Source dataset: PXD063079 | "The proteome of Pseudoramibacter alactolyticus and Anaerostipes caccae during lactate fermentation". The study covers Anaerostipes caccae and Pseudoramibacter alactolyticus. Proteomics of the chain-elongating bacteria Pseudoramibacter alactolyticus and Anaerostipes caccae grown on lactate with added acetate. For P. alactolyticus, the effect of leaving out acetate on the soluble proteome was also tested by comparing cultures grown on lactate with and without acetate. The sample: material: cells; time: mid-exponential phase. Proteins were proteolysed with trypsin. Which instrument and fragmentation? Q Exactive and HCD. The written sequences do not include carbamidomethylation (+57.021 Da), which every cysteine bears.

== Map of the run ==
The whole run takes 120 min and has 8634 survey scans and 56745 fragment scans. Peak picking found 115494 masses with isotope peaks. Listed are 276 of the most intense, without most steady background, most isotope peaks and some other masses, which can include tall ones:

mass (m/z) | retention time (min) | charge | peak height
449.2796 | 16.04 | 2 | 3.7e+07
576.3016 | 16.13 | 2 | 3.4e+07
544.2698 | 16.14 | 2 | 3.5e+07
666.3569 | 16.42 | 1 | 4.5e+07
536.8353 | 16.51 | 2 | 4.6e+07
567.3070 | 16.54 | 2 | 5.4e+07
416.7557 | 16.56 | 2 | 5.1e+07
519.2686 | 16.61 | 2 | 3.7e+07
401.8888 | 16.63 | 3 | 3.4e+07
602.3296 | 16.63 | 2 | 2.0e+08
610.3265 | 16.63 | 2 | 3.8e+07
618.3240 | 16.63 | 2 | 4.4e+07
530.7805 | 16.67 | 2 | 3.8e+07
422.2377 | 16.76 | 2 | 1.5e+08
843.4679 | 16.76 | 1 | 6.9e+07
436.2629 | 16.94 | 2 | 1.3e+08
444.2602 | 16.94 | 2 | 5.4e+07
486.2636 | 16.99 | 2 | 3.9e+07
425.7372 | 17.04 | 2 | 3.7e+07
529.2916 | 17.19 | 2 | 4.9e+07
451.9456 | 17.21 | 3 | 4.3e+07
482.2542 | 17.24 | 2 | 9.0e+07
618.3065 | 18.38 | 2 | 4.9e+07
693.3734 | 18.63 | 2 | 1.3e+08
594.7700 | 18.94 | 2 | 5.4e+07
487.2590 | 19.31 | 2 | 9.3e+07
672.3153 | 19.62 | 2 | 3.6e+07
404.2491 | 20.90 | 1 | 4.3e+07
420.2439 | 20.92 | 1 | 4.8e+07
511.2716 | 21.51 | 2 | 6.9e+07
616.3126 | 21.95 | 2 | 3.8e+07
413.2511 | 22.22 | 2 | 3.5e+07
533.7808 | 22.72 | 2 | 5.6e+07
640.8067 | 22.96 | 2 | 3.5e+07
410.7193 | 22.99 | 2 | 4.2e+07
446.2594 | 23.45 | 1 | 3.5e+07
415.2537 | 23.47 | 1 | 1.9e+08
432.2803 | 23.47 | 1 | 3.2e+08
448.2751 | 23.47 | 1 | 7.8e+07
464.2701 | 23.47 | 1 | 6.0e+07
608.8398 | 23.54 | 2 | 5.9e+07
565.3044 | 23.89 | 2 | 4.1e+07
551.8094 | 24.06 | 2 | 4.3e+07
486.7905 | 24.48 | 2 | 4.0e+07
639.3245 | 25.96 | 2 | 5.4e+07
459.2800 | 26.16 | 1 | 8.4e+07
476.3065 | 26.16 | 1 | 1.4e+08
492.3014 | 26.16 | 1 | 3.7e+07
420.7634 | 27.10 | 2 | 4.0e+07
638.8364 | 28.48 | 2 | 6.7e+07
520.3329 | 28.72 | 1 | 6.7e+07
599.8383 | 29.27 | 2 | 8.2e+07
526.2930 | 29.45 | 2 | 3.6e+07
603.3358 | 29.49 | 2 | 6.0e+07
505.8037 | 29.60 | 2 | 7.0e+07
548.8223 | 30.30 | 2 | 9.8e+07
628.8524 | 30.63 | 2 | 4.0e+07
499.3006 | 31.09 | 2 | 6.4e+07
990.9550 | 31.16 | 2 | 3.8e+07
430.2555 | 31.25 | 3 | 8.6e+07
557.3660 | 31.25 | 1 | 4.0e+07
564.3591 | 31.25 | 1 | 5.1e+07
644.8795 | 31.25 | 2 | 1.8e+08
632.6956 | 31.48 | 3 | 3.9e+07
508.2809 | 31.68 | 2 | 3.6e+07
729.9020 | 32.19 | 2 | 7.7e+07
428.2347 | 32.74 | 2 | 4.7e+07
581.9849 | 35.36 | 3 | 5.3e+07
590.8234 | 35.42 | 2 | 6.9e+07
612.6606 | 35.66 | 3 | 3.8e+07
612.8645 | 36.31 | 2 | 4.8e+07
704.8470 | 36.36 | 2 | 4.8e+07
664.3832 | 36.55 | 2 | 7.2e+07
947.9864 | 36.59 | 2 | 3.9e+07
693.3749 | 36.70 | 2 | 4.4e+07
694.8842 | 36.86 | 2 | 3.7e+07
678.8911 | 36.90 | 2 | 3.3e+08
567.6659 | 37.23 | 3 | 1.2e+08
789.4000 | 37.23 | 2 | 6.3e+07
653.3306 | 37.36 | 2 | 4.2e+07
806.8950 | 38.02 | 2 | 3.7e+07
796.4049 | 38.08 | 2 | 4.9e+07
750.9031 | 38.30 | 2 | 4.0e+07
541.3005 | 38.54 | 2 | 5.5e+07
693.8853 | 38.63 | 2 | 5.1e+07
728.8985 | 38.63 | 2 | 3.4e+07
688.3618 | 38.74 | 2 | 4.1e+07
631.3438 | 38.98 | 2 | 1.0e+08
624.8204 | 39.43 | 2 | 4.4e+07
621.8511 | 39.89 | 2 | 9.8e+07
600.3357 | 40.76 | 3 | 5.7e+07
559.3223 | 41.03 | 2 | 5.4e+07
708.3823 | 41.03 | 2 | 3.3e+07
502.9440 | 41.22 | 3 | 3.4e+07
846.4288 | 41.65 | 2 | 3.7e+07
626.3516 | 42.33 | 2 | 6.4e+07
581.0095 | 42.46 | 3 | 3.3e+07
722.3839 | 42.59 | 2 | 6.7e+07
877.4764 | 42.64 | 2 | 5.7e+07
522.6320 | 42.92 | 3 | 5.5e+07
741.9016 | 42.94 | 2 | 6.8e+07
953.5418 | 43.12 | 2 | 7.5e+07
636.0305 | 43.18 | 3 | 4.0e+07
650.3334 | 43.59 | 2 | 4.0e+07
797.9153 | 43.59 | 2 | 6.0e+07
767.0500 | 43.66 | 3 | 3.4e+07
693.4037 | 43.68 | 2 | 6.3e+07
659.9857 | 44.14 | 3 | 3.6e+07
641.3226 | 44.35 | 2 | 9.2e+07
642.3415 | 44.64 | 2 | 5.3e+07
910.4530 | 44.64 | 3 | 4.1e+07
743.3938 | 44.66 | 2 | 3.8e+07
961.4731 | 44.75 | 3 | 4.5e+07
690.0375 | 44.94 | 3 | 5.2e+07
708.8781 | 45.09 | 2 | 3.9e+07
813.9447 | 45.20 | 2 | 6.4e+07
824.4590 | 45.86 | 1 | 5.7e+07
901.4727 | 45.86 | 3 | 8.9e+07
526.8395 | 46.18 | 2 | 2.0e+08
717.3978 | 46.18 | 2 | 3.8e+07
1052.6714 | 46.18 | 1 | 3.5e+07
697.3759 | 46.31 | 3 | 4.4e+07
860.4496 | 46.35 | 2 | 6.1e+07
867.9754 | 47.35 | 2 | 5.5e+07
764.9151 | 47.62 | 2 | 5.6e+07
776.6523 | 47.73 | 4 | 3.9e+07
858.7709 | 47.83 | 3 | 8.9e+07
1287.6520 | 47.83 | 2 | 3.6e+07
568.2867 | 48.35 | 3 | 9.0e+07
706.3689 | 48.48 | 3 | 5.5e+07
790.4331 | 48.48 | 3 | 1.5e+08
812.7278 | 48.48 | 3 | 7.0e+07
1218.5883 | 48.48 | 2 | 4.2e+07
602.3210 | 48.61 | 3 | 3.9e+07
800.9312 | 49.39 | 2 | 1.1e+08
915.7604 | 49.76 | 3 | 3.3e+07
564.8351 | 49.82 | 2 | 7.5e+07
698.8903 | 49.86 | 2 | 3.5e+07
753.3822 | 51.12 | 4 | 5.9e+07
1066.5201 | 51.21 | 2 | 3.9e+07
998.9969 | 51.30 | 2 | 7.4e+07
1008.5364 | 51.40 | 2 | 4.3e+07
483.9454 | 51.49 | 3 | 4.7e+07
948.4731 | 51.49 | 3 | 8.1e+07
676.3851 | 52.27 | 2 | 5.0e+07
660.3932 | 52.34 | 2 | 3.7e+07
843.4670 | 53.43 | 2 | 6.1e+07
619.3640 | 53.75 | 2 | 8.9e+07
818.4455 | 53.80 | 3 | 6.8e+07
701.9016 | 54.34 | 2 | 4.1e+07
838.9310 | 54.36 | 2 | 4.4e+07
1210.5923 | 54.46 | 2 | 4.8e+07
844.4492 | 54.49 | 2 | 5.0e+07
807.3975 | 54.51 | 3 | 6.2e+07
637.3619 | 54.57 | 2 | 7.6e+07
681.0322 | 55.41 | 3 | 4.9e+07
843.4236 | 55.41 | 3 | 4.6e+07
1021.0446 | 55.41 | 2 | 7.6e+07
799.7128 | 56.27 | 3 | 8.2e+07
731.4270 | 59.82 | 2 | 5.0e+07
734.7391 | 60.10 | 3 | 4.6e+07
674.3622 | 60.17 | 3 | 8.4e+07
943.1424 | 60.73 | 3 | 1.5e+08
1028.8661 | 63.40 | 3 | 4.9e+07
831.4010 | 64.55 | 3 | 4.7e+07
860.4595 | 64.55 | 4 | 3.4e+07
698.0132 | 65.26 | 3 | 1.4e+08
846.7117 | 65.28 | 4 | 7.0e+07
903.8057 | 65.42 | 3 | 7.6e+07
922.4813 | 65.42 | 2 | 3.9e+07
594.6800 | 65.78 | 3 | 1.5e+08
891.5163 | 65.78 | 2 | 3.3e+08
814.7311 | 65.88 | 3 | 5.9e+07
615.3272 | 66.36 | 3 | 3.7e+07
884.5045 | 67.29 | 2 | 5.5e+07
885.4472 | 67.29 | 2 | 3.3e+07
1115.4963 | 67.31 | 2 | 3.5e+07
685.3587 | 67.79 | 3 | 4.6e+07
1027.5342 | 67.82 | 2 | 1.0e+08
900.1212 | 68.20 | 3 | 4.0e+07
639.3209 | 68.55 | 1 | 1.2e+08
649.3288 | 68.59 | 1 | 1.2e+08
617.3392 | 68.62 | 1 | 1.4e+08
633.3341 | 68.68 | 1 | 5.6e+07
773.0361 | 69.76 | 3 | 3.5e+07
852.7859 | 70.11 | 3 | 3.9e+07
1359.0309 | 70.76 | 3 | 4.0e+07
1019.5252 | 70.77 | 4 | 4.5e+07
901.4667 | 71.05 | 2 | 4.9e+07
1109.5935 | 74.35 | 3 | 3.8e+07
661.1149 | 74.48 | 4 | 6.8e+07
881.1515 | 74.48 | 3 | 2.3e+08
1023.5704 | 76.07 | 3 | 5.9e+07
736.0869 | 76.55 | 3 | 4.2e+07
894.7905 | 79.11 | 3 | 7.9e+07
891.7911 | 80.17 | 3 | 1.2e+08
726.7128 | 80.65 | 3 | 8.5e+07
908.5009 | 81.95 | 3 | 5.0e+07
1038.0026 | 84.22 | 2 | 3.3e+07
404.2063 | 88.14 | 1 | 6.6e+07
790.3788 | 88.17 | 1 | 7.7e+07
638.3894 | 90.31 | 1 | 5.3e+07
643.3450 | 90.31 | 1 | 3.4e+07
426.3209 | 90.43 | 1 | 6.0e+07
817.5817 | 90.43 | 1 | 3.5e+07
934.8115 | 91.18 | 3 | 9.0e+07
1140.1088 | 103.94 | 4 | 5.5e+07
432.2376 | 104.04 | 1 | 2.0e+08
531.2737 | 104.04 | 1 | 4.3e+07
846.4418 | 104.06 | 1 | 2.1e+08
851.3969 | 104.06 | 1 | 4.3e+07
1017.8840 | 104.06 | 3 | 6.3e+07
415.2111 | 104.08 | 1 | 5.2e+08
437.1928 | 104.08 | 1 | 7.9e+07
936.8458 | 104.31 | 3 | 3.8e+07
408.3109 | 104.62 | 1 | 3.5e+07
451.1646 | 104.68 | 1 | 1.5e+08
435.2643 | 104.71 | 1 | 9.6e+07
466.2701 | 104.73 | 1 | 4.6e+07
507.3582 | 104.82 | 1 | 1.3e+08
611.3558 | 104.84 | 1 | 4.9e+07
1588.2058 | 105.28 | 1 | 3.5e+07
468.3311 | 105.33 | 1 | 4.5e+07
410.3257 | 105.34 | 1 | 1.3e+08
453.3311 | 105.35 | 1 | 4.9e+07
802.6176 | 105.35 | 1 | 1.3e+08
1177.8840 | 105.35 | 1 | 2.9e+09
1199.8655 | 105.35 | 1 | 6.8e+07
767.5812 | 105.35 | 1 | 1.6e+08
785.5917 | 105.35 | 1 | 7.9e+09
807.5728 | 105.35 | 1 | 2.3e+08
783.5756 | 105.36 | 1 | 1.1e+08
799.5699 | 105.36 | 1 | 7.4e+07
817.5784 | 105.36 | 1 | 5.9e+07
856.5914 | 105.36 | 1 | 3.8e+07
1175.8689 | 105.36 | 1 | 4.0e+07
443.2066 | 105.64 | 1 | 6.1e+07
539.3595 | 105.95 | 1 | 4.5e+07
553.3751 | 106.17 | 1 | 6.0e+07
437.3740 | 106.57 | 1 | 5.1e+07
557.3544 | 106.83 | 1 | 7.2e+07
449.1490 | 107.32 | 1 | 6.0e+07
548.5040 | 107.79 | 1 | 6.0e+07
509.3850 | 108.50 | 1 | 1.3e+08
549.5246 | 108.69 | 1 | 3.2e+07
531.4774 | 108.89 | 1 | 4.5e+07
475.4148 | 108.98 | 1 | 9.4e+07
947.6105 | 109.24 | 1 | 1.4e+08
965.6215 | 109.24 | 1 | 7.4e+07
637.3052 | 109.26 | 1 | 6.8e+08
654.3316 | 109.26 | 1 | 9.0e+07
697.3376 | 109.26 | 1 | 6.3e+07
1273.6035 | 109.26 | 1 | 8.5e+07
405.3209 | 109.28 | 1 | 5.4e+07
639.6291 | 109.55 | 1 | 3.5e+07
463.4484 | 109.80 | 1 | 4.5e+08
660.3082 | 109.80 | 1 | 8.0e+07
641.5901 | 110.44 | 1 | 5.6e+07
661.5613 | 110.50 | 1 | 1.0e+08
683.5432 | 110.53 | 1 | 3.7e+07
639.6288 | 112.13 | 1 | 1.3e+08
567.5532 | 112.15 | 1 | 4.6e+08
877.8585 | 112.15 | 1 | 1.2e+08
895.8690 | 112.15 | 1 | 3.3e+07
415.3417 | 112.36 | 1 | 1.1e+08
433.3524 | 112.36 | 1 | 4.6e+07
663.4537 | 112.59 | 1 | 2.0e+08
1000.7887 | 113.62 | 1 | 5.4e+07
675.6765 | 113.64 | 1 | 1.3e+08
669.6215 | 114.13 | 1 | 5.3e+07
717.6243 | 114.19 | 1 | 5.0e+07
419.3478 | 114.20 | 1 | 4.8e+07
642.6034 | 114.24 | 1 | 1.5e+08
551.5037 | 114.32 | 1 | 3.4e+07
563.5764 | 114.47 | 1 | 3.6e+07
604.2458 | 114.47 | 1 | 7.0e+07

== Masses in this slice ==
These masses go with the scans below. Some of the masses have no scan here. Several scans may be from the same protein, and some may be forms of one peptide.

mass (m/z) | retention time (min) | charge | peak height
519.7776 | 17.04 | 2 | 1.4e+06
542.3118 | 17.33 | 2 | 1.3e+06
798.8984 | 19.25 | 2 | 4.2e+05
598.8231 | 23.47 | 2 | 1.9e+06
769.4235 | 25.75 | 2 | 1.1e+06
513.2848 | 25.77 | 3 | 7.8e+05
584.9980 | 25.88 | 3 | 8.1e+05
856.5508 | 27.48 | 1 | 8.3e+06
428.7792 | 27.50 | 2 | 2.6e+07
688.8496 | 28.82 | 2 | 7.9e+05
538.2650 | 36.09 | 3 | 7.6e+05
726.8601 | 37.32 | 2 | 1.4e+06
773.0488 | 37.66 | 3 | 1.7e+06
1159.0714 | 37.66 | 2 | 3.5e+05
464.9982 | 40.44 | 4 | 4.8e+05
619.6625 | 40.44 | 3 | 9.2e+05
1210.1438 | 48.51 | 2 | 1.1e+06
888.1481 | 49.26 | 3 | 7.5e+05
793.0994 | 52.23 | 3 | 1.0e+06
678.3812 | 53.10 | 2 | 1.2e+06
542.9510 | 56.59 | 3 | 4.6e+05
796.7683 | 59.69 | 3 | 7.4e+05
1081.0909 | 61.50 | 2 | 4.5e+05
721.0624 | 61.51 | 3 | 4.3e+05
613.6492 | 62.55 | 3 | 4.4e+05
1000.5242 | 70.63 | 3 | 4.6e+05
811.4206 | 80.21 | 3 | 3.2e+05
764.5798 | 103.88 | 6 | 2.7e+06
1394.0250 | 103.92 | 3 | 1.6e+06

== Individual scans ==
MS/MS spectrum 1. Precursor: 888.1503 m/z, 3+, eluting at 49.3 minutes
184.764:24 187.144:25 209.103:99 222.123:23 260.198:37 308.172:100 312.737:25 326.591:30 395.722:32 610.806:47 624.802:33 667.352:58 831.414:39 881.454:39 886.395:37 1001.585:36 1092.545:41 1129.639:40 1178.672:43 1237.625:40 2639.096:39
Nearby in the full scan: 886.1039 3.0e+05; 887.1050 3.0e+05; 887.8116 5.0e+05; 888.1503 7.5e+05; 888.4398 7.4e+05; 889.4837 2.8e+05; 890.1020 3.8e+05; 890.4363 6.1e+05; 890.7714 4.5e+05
Proposed sequence: ERVEAHQAAVELAQQIDASELIIK selected as M+1, 0.80; ERVEAHQAAVELAQ[+0.9840]QIDASELIIK, 0.05
From: Large ribosomal subunit protein bL9 (rplI, E6MIK5)
Peak annotations under the best match: 260.198 = y2 | 187.144 = y3^2 | 1001.585 = y9 | 1129.639 = y10 | 610.806 = b11^2 | 667.352 = b12^2

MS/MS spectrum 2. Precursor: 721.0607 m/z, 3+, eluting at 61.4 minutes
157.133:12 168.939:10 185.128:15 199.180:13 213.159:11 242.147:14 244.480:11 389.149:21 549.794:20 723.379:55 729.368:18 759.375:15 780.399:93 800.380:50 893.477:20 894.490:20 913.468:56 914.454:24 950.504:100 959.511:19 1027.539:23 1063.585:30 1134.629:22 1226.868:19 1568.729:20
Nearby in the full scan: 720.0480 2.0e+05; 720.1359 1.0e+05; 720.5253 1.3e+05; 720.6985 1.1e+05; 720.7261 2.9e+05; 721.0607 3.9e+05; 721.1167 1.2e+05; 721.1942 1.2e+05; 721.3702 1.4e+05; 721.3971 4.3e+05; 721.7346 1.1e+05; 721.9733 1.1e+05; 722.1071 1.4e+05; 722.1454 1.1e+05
Proposed sequence: IQDQSEVLIAIGIGGSYLGAR selected as M+1, 0.90
From: Glucose-6-phosphate isomerase (pgi, E6ME30)
Peak annotations: 723.379 = y7 | 780.399 = y8 | 893.477 = y9 | 950.504 = y10 | 1063.585 = y11 | 1134.629 = y12 | 242.147 = b2 | 800.380 = b7 | 913.468 = b8 | 157.133 = internal IA-CO | 185.128 = internal IA | 213.159 = internal VL

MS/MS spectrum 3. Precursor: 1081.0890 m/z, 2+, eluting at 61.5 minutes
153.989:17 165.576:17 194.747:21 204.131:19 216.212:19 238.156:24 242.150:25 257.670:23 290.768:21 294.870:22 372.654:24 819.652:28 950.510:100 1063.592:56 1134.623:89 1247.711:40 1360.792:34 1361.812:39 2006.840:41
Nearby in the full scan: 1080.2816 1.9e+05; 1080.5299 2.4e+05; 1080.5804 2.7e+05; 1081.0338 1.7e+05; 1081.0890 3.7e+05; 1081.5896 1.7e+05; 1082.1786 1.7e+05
Proposed sequence: IQDQSEVLIAIGIGGSYLGAR selected as M+1, 0.90
From: Glucose-6-phosphate isomerase (pgi, E6ME30)
Peak annotations: 950.510 = y10 | 1063.592 = y11 | 1134.623 = y12 | 1247.711 = y13 | 1360.792 = y14 | 242.150 = b2

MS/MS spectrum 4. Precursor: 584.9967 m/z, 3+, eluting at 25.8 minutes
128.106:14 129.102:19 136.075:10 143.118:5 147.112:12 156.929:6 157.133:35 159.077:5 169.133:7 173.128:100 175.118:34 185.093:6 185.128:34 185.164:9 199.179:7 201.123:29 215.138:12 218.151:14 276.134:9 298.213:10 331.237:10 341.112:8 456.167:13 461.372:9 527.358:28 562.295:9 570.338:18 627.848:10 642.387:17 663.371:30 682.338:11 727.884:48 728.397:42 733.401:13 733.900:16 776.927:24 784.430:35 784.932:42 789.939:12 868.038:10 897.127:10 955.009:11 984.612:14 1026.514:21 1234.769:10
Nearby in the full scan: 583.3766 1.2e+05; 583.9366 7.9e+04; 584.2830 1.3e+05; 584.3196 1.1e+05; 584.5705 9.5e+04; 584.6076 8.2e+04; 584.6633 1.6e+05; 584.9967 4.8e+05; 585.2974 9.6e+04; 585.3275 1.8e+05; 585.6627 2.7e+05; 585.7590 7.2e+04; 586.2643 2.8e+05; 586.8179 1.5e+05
Proposed sequence: TVSACHILTKDPVLAK, 0.95
From: peptidylprolyl isomerase (HMP0721_1158, E6MGM5)
Peak annotations: 147.112 = y1 | 218.151 = y2 | 331.237 = y3 | 527.358 = y5 | 642.387 = y6 | 984.612 = y9 | 1234.769 = y11 | 733.401 = y13^2 | 776.927 = y14^2 | 201.123 = b2 | 129.102 = y1-H2O | 173.128 = a2 | 456.167 = internal SACH | 733.900 = y13^2 13C

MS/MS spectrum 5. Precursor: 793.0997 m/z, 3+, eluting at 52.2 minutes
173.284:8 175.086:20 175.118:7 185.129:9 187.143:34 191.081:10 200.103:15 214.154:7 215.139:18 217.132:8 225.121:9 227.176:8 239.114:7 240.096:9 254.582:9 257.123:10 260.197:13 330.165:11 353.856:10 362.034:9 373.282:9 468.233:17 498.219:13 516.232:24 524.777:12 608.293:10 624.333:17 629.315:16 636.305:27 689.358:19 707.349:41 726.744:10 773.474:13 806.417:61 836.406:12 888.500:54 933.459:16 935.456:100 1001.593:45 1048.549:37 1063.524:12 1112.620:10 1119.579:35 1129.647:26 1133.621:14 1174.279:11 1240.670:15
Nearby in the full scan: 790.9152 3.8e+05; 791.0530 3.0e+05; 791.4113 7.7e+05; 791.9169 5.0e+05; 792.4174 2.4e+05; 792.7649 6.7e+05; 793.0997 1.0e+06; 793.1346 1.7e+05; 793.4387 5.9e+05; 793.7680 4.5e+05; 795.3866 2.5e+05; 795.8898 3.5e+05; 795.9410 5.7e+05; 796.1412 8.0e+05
Proposed sequence: VEAHQAAVELAQQIDASELIIK selected as M+1, 0.99
From: Large ribosomal subunit protein bL9 (rplI, E6MIK5)
Peak annotations: 260.197 = y2 | 373.282 = y3 | 187.143 = y3^2 | 773.474 = y7 | 888.500 = y8 | 1001.593 = y9 | 1129.647 = y10 | 636.305 = b6 | 707.349 = b7 | 806.417 = b8 | 935.456 = b9 | 468.233 = b9^2 | 1048.549 = b10 | 524.777 = b10^2 | 1119.579 = b11 | 624.333 = b12^2 | 1112.620 = y10-NH3 | 1240.670 = y11-NH3 | 185.129 = internal LA | 200.103 = internal QA | 227.176 = internal LI | 257.123 = internal QQ | 330.165 = internal SEL

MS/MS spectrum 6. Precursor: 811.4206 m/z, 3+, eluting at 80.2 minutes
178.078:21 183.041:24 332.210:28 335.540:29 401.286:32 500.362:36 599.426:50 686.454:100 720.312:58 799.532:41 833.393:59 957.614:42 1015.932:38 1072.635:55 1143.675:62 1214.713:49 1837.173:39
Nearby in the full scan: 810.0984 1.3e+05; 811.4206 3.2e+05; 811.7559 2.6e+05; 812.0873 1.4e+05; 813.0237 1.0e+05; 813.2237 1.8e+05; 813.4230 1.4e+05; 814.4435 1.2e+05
Proposed sequence: AMM[+15.9949]EQILQDAAAADSALSVVLLR, 0.60; AM[+15.9949]MEQILQDAAAADSALSVVLLR, 0.40
From: UDP-glucose 4-epimerase (galE, E6MFA7)
Peak annotations under the best match: 401.286 = y3 | 500.362 = y4 | 599.426 = y5 | 686.454 = y6 | 799.532 = y7 | 957.614 = y9 | 1072.635 = y10 | 1143.675 = y11 | 1214.713 = y12 | 720.312 = b6 | 833.393 = b7

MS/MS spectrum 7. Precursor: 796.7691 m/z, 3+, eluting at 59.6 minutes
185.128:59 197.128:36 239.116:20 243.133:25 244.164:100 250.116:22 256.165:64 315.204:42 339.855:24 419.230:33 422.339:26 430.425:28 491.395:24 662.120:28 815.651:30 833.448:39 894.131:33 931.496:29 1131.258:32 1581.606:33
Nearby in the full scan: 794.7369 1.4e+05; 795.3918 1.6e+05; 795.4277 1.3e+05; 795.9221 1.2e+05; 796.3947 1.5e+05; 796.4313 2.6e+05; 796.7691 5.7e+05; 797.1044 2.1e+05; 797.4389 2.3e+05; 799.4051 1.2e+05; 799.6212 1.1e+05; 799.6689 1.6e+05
Proposed sequence: ALAYITKEDVVTHLFEEIAPK selected as M+1, 0.90
From: Large ribosomal subunit protein bL17 (rplQ, E6MHJ6)
Peak annotations: 244.164 = y2 | 315.204 = y3 | 833.448 = y7 | 185.128 = b2 | 256.165 = b3 | 419.230 = b4 | 239.116 = internal TH | 243.133 = internal EI

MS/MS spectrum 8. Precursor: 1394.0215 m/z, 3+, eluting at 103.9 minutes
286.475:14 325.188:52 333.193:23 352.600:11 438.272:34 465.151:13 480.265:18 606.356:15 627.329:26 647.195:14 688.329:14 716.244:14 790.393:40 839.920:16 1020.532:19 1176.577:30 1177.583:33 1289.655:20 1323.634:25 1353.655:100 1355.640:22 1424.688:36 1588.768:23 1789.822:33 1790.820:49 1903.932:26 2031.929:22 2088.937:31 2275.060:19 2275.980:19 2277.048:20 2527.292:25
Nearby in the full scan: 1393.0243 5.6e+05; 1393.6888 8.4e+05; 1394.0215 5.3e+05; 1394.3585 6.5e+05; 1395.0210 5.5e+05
Proposed sequence: AM[+15.9949]N[+0.9840]GTLLAHVDGGVPNLIISVGELSDYTFGETVYFFWK selected as M+2, 0.90
From: Glucose-6-phosphate isomerase (pgi, E6ME30)
Peak annotations: 333.193 = y2 | 480.265 = y3 | 627.329 = y4 | 790.393 = y5 | 1176.577 = y9 | 1323.634 = y10 | 1424.688 = y11 | 1789.822 = y14 | 2031.929 = y16 | 2088.937 = y17 | 2275.060 = y19 | 1353.655 = b14 | 1289.655 = b14-CH4SO | 2527.292 = b26-CH4SO | 325.188 = internal PNL | 438.272 = internal PNLI | 1177.583 = y9 13C | 1790.820 = y14 13C

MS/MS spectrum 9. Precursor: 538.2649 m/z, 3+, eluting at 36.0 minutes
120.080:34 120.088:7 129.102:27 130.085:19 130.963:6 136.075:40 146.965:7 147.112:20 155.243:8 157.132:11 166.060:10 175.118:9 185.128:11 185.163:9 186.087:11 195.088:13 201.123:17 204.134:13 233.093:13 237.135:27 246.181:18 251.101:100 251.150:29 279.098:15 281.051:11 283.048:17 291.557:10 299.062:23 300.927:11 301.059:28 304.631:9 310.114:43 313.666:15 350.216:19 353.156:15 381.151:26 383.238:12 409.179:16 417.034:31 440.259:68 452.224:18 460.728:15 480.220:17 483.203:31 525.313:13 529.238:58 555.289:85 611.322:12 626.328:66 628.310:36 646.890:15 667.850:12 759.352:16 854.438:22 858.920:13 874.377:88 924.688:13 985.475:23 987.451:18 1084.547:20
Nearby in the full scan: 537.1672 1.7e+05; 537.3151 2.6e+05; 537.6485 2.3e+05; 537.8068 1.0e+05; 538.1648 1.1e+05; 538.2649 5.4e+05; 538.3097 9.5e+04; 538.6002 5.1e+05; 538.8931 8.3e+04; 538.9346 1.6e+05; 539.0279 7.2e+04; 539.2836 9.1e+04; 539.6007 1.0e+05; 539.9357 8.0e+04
Proposed sequence: DYIHVMDLADGHVK, 0.99
From: UDP-glucose 4-epimerase (galE, E6MFA7)
Peak annotations: 147.112 = y1 | 246.181 = y2 | 383.238 = y3 | 440.259 = y4 | 555.289 = y5 | 626.328 = y6 | 313.666 = y6^2 | 854.438 = y8 | 985.475 = y9 | 1084.547 = y10 | 667.850 = y12^2 | 279.098 = b2 | 529.238 = b4 | 628.310 = b5 | 759.352 = b6 | 874.377 = b7 | 987.451 = b8 | 129.102 = y1-H2O | 130.085 = y1-NH3 | 251.101 = a2 | 157.132 = internal LA-CO | 185.128 = internal LA | 195.088 = internal GH | 237.135 = internal HV | 251.150 = internal IH | 310.114 = internal DGH | 350.216 = internal IHV | 381.151 = internal ADGH | 483.203 = internal HVMD | 136.075 = Y immonium

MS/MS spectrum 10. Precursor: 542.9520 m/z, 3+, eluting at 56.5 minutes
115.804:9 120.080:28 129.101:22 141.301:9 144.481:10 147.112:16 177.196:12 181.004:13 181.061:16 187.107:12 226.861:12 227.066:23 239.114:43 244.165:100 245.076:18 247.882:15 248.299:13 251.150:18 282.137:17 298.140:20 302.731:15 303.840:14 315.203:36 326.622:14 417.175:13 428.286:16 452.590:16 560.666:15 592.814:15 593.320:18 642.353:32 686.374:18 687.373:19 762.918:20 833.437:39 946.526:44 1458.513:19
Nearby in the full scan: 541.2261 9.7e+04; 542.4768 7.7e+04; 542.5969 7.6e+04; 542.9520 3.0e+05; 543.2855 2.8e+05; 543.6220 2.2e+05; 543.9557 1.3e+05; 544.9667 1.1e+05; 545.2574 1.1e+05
Proposed sequence: EDVVTHLFEEIAPK, 0.99
From: Large ribosomal subunit protein bL17 (rplQ, E6MHJ6)
Peak annotations: 147.112 = y1 | 244.165 = y2 | 315.203 = y3 | 428.286 = y4 | 686.374 = y6 | 833.437 = y7 | 946.526 = y8 | 592.814 = y10^2 | 642.353 = y11^2 | 245.076 = b2 | 129.101 = y1-H2O | 227.066 = b2-H2O | 239.114 = internal TH | 251.150 = internal HL | 120.080 = F immonium | 593.320 = y10^2 13C

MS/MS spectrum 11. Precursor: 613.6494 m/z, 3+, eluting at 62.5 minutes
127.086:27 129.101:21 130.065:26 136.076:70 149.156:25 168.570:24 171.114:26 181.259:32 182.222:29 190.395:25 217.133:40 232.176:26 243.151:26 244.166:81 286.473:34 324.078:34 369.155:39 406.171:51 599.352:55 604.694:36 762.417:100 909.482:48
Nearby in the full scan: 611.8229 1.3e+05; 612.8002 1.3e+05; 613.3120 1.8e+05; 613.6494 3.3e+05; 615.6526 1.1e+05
Proposed sequence: AGLEWAFGPFYNQLPK selected as M+1, 0.90
From: Glucose-6-phosphate isomerase (pgi, E6ME30)
Peak annotations: 244.166 = y2 | 599.352 = y5 | 762.417 = y6 | 909.482 = y7 | 129.101 = y1-H2O | 171.114 = internal GL | 406.171 = internal YNQ | 136.076 = Y immonium

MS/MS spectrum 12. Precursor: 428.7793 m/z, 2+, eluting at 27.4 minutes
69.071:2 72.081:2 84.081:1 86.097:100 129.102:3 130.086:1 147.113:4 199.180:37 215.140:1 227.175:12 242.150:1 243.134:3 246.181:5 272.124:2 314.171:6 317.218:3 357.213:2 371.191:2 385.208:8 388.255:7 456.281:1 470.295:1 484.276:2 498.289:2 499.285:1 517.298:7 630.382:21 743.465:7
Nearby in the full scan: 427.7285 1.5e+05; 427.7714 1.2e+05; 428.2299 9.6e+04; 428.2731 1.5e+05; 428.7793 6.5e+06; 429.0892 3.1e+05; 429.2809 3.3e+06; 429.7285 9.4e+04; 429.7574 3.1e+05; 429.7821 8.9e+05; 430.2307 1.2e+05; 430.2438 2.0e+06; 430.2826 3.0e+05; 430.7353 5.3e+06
Proposed sequence: LLLEAK[+42.0106]K, 0.99
From: 3-deoxy-7-phosphoheptulonate synthase (aroF, B0MFR6, Anaerostipes caccae)
Peak annotations: 147.113 = y1 | 317.218 = y2 | 388.255 = y3 | 517.298 = y4 | 630.382 = y5 | 743.465 = y6 | 227.175 = b2 | 129.102 = y1-H2O | 130.086 = y1-NH3 | 499.285 = y4-H2O | 199.180 = a2 | 215.140 = internal LE-CO | 242.150 = internal AK[+42.0106] | 243.134 = internal LE | 314.171 = internal LEA | 371.191 = internal EAK[+42.0106] | 484.276 = internal LEAK[+42.0106] | 84.081 = K-NH3 immonium | 86.097 = L/I immonium

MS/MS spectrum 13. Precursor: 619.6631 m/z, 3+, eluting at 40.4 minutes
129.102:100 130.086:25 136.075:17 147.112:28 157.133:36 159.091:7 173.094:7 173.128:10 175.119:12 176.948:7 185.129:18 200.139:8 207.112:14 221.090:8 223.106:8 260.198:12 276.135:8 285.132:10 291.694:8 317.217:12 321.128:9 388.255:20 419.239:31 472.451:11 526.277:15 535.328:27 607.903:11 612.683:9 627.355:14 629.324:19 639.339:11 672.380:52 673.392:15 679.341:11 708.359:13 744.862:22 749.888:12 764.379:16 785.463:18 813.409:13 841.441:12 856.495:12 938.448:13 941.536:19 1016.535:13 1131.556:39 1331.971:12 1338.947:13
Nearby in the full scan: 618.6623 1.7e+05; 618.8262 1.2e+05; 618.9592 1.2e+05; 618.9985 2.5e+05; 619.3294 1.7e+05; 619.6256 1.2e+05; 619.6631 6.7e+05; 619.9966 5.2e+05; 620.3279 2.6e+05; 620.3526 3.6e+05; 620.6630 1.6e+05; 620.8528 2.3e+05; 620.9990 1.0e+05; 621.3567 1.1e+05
Proposed sequence: ALKENAVDCAIHFAGLK, 0.99
From: UDP-glucose 4-epimerase (galE, E6MFA7)
Peak annotations: 147.112 = y1 | 260.198 = y2 | 317.217 = y3 | 388.255 = y4 | 535.328 = y5 | 672.380 = y6 | 785.463 = y7 | 856.495 = y8 | 1016.535 = y9 | 1131.556 = y10 | 708.359 = y13^2 | 185.129 = b2 | 627.355 = b6 | 841.441 = b8 | 129.102 = y1-H2O | 130.086 = y1-NH3 | 764.379 = y14-NH3^2 | 157.133 = a2 | 276.135 = internal FAG | 285.132 = internal HF

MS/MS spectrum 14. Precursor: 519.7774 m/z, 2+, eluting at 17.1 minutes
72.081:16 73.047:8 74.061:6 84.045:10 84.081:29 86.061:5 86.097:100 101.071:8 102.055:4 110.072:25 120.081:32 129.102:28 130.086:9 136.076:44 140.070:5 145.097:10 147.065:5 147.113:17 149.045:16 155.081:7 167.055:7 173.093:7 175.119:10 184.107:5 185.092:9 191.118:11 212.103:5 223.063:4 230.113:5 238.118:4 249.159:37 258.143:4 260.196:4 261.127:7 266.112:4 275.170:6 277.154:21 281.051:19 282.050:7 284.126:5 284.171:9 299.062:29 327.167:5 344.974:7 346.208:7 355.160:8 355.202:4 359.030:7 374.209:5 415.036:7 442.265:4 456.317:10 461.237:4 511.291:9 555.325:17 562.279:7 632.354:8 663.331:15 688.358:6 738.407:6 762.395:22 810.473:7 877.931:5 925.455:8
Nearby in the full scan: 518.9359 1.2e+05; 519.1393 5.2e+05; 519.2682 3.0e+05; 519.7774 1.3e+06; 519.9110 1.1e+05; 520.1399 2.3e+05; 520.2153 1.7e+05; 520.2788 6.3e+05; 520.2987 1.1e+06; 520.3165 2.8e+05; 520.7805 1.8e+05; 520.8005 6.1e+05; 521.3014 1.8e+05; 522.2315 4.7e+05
Proposed sequence: IYVTTDAQK, 0.99
From: Glucose-6-phosphate isomerase (pgi, E6ME30)
Peak annotations: 147.113 = y1 | 275.170 = y2 | 346.208 = y3 | 461.237 = y4 | 562.279 = y5 | 663.331 = y6 | 762.395 = y7 | 925.455 = y8 | 277.154 = b2 | 129.102 = y1-H2O | 130.086 = y1-NH3 | 258.143 = y2-NH3 | 249.159 = a2 | 72.081 = V immonium | 74.061 = T immonium | 84.045 = Q-NH3 immonium | 84.081 = K-NH3 immonium | 86.097 = L/I immonium | 101.071 = Q immonium | 136.076 = Y immonium

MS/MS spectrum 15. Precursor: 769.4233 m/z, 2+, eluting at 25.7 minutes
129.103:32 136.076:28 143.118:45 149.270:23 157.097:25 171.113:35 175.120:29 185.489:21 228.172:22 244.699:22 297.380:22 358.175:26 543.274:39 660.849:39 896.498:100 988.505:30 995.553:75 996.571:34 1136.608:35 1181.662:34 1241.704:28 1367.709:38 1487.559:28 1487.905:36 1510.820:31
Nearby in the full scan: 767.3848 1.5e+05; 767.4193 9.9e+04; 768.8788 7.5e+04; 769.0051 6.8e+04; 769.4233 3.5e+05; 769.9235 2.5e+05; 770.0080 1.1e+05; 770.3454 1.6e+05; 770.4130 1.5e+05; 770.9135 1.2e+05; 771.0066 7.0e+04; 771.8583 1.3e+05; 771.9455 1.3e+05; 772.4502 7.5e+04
Proposed sequence: AVGESVVKPVAYYR, 0.90
From: UDP-glucose 4-epimerase (galE, E6MFA7)
Peak annotations: 175.120 = y1 | 896.498 = y7 | 995.553 = y8 | 1181.662 = y10 | 1367.709 = y12 | 171.113 = b2 | 543.274 = b6 | 143.118 = a2 | 129.103 = internal VG-CO | 157.097 = internal VG | 136.076 = Y immonium

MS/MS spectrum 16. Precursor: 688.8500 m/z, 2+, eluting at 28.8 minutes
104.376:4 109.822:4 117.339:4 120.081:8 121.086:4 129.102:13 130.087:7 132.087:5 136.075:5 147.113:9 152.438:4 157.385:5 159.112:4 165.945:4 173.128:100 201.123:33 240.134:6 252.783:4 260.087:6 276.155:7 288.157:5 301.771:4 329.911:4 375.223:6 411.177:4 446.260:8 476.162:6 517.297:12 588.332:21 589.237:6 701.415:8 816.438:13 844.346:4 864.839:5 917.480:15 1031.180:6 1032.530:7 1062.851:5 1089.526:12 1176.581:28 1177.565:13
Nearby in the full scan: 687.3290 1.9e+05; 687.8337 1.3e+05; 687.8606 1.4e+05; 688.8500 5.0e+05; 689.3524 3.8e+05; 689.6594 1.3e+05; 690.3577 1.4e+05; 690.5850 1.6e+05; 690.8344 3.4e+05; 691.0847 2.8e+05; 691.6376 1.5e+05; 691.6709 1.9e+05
Proposed sequence: SLSGDTDIAAAVEK, 0.99
From: D-3-phosphoglycerate dehydrogenase (pdxB, E6MGE4)
Peak annotations: 147.113 = y1 | 276.155 = y2 | 375.223 = y3 | 446.260 = y4 | 517.297 = y5 | 588.332 = y6 | 701.415 = y7 | 816.438 = y8 | 917.480 = y9 | 1032.530 = y10 | 1089.526 = y11 | 1176.581 = y12 | 201.123 = b2 | 288.157 = b3 | 129.102 = y1-H2O | 130.087 = y1-NH3 | 173.128 = a2 | 260.087 = internal SGD

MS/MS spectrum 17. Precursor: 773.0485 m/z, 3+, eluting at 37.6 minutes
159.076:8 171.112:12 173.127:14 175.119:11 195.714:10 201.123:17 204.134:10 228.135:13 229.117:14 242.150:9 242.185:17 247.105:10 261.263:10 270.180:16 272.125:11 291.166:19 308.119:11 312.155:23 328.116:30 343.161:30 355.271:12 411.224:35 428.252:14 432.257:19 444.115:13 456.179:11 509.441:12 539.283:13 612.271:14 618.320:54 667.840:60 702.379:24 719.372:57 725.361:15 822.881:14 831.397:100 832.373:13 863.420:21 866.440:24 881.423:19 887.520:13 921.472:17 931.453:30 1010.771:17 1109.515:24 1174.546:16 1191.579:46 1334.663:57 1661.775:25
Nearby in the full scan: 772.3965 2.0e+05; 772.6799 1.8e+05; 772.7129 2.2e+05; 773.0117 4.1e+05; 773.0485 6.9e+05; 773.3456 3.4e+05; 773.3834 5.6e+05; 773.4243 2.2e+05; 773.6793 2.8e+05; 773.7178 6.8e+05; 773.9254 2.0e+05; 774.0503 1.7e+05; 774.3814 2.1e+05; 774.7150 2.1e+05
Proposed sequence: AGVDLTVPDDPKNSDGLNFASGK, 0.90
From: Glucose-6-phosphate isomerase (pgi, E6ME30)
Peak annotations: 204.134 = y2 | 291.166 = y3 | 1109.515 = y11 | 1334.663 = y13 | 667.840 = y13^2 | 725.361 = y14^2 | 1661.775 = y16 | 831.397 = y16^2 | 931.453 = y18^2 | 228.135 = b3 | 343.161 = b4 | 719.372 = y7-NH3 | 822.881 = y16-NH3^2 | 539.283 = b6-H2O | 1191.579 = b12-NH3 | 159.076 = internal AS | 171.112 = internal GL | 173.127 = internal TV-CO | 201.123 = internal TV | 229.117 = internal DL | 272.125 = internal GVD | 312.155 = internal VPD | 328.116 = internal PDD

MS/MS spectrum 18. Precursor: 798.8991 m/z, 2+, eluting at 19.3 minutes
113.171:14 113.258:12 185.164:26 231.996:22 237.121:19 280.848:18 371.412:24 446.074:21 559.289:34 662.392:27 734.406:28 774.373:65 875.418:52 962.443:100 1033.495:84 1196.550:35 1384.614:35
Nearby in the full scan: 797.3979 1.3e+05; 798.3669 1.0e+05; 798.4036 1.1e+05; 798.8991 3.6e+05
Proposed sequence: VLSTYASTGSAPATDR, 0.90
From: peptidylprolyl isomerase (HMP0721_1158, E6MGM5)
Peak annotations: 559.289 = y5 | 774.373 = y8 | 875.418 = y9 | 962.443 = y10 | 1033.495 = y11 | 1196.550 = y12 | 1384.614 = y14 | 185.164 = a2

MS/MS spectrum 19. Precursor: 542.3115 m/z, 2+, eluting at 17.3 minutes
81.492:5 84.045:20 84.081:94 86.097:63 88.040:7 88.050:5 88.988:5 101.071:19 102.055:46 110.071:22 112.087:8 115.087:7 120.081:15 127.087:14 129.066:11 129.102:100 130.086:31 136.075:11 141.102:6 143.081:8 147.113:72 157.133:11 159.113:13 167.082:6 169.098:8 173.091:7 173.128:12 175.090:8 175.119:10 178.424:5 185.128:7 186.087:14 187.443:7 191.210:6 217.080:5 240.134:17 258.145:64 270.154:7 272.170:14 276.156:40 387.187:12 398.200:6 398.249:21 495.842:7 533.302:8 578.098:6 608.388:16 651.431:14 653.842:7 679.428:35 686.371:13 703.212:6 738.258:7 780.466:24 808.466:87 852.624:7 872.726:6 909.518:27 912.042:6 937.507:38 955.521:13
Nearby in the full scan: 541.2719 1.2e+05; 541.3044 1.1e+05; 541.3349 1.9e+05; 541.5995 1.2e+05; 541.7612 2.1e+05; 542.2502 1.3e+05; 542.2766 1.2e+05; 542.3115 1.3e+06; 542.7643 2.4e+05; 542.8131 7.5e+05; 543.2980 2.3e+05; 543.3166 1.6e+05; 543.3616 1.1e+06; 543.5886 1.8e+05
Proposed sequence: GALRPLAEEK, 0.95
From: Glucose-6-phosphate isomerase (pgi, E6ME30)
Peak annotations: 147.113 = y1 | 276.156 = y2 | 686.371 = y6 | 129.066 = b2 | 398.249 = b4 | 608.388 = b6 | 679.428 = b7 | 808.466 = b8 | 937.507 = b9 | 129.102 = y1-H2O | 130.086 = y1-NH3 | 258.145 = y2-H2O | 387.187 = y3-H2O | 101.071 = a2 | 651.431 = a7 | 909.518 = a9 | 533.302 = prec-H2O^2 | 157.133 = internal AL-CO | 185.128 = internal AL | 84.045 = E-H2O immonium | 84.081 = K-NH3 immonium | 86.097 = L/I immonium | 102.055 = E immonium | 112.087 = R-NH3 immonium

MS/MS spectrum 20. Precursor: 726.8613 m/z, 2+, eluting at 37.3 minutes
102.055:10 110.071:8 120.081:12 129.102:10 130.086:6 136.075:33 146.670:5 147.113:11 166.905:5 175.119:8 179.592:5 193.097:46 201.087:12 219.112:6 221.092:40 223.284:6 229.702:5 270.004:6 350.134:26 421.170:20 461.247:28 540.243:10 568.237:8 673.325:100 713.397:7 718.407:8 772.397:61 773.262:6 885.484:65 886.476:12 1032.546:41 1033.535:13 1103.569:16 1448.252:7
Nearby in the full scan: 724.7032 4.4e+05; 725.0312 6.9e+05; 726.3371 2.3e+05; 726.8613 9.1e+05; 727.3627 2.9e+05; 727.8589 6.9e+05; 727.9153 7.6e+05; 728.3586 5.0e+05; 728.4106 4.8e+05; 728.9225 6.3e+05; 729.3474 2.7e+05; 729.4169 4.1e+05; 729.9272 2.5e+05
Proposed sequence: GYEAFIVPDATGGR, 0.99
From: Glucose-6-phosphate isomerase (pgi, E6ME30)
Peak annotations: 175.119 = y1 | 461.247 = y5 | 673.325 = y7 | 772.397 = y8 | 885.484 = y9 | 1032.546 = y10 | 221.092 = b2 | 350.134 = b3 | 421.170 = b4 | 568.237 = b5 | 193.097 = a2 | 540.243 = a5 | 201.087 = internal EA | 219.112 = internal AF | 102.055 = E immonium | 120.081 = F immonium | 136.075 = Y immonium

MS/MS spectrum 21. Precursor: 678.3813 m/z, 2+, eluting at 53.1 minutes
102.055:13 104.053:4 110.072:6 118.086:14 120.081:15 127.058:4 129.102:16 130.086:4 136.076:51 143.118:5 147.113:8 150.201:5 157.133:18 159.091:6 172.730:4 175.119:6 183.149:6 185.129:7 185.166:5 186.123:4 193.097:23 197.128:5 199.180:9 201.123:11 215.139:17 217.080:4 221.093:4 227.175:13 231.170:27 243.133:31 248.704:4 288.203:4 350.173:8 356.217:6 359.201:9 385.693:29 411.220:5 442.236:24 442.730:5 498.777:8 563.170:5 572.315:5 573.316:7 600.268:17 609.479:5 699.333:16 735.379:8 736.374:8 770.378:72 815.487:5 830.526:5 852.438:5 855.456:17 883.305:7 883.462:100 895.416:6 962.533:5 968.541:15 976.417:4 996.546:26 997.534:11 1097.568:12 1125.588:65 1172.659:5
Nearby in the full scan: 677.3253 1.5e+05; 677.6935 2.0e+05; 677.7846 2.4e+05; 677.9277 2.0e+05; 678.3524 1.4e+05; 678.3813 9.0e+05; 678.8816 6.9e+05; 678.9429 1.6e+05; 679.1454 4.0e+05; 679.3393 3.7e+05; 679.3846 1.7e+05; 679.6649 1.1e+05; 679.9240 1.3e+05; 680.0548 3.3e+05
Proposed sequence: RGDAAEVAIIELV, 0.99
From: Large ribosomal subunit protein bL17 (rplQ, E6MHJ6)
Peak annotations: 118.086 = y1 | 231.170 = y2 | 600.268 = b6 | 699.333 = b7 | 350.173 = b7^2 | 770.378 = b8 | 385.693 = b8^2 | 883.462 = b9 | 442.236 = b9^2 | 996.546 = b10 | 498.777 = b10^2 | 1125.588 = b11 | 157.133 = internal AI-CO | 185.129 = internal AI | 199.180 = internal II-CO | 215.139 = internal IE-CO | 227.175 = internal II | 243.133 = internal IE | 356.217 = internal IIE | 102.055 = E immonium

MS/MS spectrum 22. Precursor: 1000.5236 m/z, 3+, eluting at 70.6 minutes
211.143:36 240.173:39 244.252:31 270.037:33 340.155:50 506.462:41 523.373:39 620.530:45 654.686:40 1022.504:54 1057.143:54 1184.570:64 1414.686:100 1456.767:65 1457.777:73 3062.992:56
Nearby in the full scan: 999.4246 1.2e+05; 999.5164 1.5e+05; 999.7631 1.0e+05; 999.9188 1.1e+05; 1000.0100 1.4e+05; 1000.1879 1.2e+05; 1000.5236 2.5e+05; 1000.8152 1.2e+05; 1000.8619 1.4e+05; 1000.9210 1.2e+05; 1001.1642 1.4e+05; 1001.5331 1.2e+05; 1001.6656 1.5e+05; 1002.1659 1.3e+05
Proposed sequence: NAGLRDWELEMVKPLVETAYHTLANK selected as M+1, 0.60
From: Glucose-6-phosphate isomerase (pgi, E6ME30), if the peptide is right
Peak annotations: 1456.767 = y13 | 1184.570 = b10 | 1414.686 = b12 | 1457.777 = y13 13C

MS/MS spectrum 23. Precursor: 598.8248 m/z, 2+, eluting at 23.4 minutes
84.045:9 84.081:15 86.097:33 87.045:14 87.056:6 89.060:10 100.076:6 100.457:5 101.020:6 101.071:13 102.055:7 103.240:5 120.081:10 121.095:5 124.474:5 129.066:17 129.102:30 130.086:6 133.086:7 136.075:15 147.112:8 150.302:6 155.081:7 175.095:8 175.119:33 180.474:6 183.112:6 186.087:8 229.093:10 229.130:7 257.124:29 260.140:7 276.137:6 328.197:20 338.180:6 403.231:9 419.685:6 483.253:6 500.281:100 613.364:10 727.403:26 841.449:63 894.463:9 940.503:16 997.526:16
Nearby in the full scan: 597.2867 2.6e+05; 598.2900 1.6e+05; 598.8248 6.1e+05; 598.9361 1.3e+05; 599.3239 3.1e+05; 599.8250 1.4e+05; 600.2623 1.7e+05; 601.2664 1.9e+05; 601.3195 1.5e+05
Proposed sequence: AGAGVNNIPLDR, 0.99
From: D-3-phosphoglycerate dehydrogenase (pdxB, E6MGE4)
Peak annotations: 175.119 = y1 | 403.231 = y3 | 500.281 = y4 | 613.364 = y5 | 727.403 = y6 | 841.449 = y7 | 940.503 = y8 | 997.526 = y9 | 129.066 = b2 | 257.124 = b4 | 483.253 = y4-NH3 | 338.180 = b5-H2O | 101.071 = a2 | 229.130 = a4 | 186.087 = internal GAG | 229.093 = internal NN | 86.097 = L/I immonium | 87.056 = N immonium

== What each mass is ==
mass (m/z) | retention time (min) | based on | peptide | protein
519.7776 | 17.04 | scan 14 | IYVTTDAQK | pgi
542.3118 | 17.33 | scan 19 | GALRPLAEEK | pgi
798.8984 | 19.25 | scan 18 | VLSTYASTGSAPATDR | peptidylprolyl isomerase (E6MGM5)
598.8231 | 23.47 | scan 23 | AGAGVNNIPLDR | pdxB
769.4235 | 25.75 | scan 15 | AVGESVVKPVAYYR | galE
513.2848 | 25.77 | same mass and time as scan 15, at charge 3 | AVGESVVKPVAYYR | galE
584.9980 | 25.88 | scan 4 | TVSACHILTKDPVLAK | peptidylprolyl isomerase (E6MGM5)
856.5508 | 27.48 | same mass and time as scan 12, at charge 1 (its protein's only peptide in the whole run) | LLLEAK[+42.0106]K | aroF (rests on one peptide)
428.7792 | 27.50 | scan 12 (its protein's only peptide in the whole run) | LLLEAK[+42.0106]K | aroF (rests on one peptide)
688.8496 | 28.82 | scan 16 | SLSGDTDIAAAVEK | pdxB
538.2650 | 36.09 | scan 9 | DYIHVMDLADGHVK | galE
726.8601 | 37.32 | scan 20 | GYEAFIVPDATGGR | pgi
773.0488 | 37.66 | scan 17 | AGVDLTVPDDPKNSDGLNFASGK | pgi
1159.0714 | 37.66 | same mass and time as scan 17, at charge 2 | AGVDLTVPDDPKNSDGLNFASGK | pgi
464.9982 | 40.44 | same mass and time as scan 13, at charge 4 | ALKENAVDCAIHFAGLK | galE
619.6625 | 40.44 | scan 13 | ALKENAVDCAIHFAGLK | galE
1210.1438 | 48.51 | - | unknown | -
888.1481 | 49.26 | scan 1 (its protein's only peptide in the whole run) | ERVEAHQAAVELAQQIDASELIIK selected as M+1 (uncertain) | rplI (rests on one peptide)
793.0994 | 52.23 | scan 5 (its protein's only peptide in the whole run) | VEAHQAAVELAQQIDASELIIK selected as M+1 | rplI (rests on one peptide)
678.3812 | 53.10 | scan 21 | RGDAAEVAIIELV | rplQ
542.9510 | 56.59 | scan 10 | EDVVTHLFEEIAPK | rplQ
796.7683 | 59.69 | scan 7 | ALAYITKEDVVTHLFEEIAPK selected as M+1 | rplQ
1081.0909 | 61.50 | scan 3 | IQDQSEVLIAIGIGGSYLGAR selected as M+1 | pgi
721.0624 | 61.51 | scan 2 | IQDQSEVLIAIGIGGSYLGAR selected as M+1 | pgi
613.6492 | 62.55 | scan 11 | AGLEWAFGPFYNQLPK selected as M+1 | pgi
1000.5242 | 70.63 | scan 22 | NAGLRDWELEMVKPLVETAYHTLANK selected as M+1 (uncertain) | pgi, if the peptide is right
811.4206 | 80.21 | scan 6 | AMM[+15.9949]EQILQDAAAADSALSVVLLR (site uncertain) | galE
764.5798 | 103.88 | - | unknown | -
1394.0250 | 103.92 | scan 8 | AM[+15.9949]N[+0.9840]GTLLAHVDGGVPNLIISVGELSDYTFGETVYFFWK selected as M+2 | pgi

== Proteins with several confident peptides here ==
- Scans 1 and 5: 2 peptides of Large ribosomal subunit protein bL9 (rplI, E6MIK5). These scans cover residues 57-80 of its 149 residues.
- Scans 2, 3, 8, 11, 14, 17, 19 and 20: 7 peptides of Glucose-6-phosphate isomerase (pgi, E6ME30). These scans cover residues 66-102, 170-202, 329-351 and 360-397 of its 447 residues. Scan 22 may belong here too.
- Scans 4 and 18: 2 peptides of peptidylprolyl isomerase (HMP0721_1158, E6MGM5). These scans cover residues 214-229 and 347-362 of its 509 residues.
- Scans 6, 9, 13 and 15: 4 peptides of UDP-glucose 4-epimerase (galE, E6MFA7). These scans cover residues 68-98, 154-176 and 232-245 of its 341 residues.
- Scans 7, 10 and 21: 3 peptides of Large ribosomal subunit protein bL17 (rplQ, E6MHJ6). These scans cover residues 63-83 and 101-113 of its 113 residues.
- Scans 16 and 23: 2 peptides of D-3-phosphoglycerate dehydrogenase (pdxB, E6MGE4). These scans cover residues 58-69 and 112-125 of its 389 residues.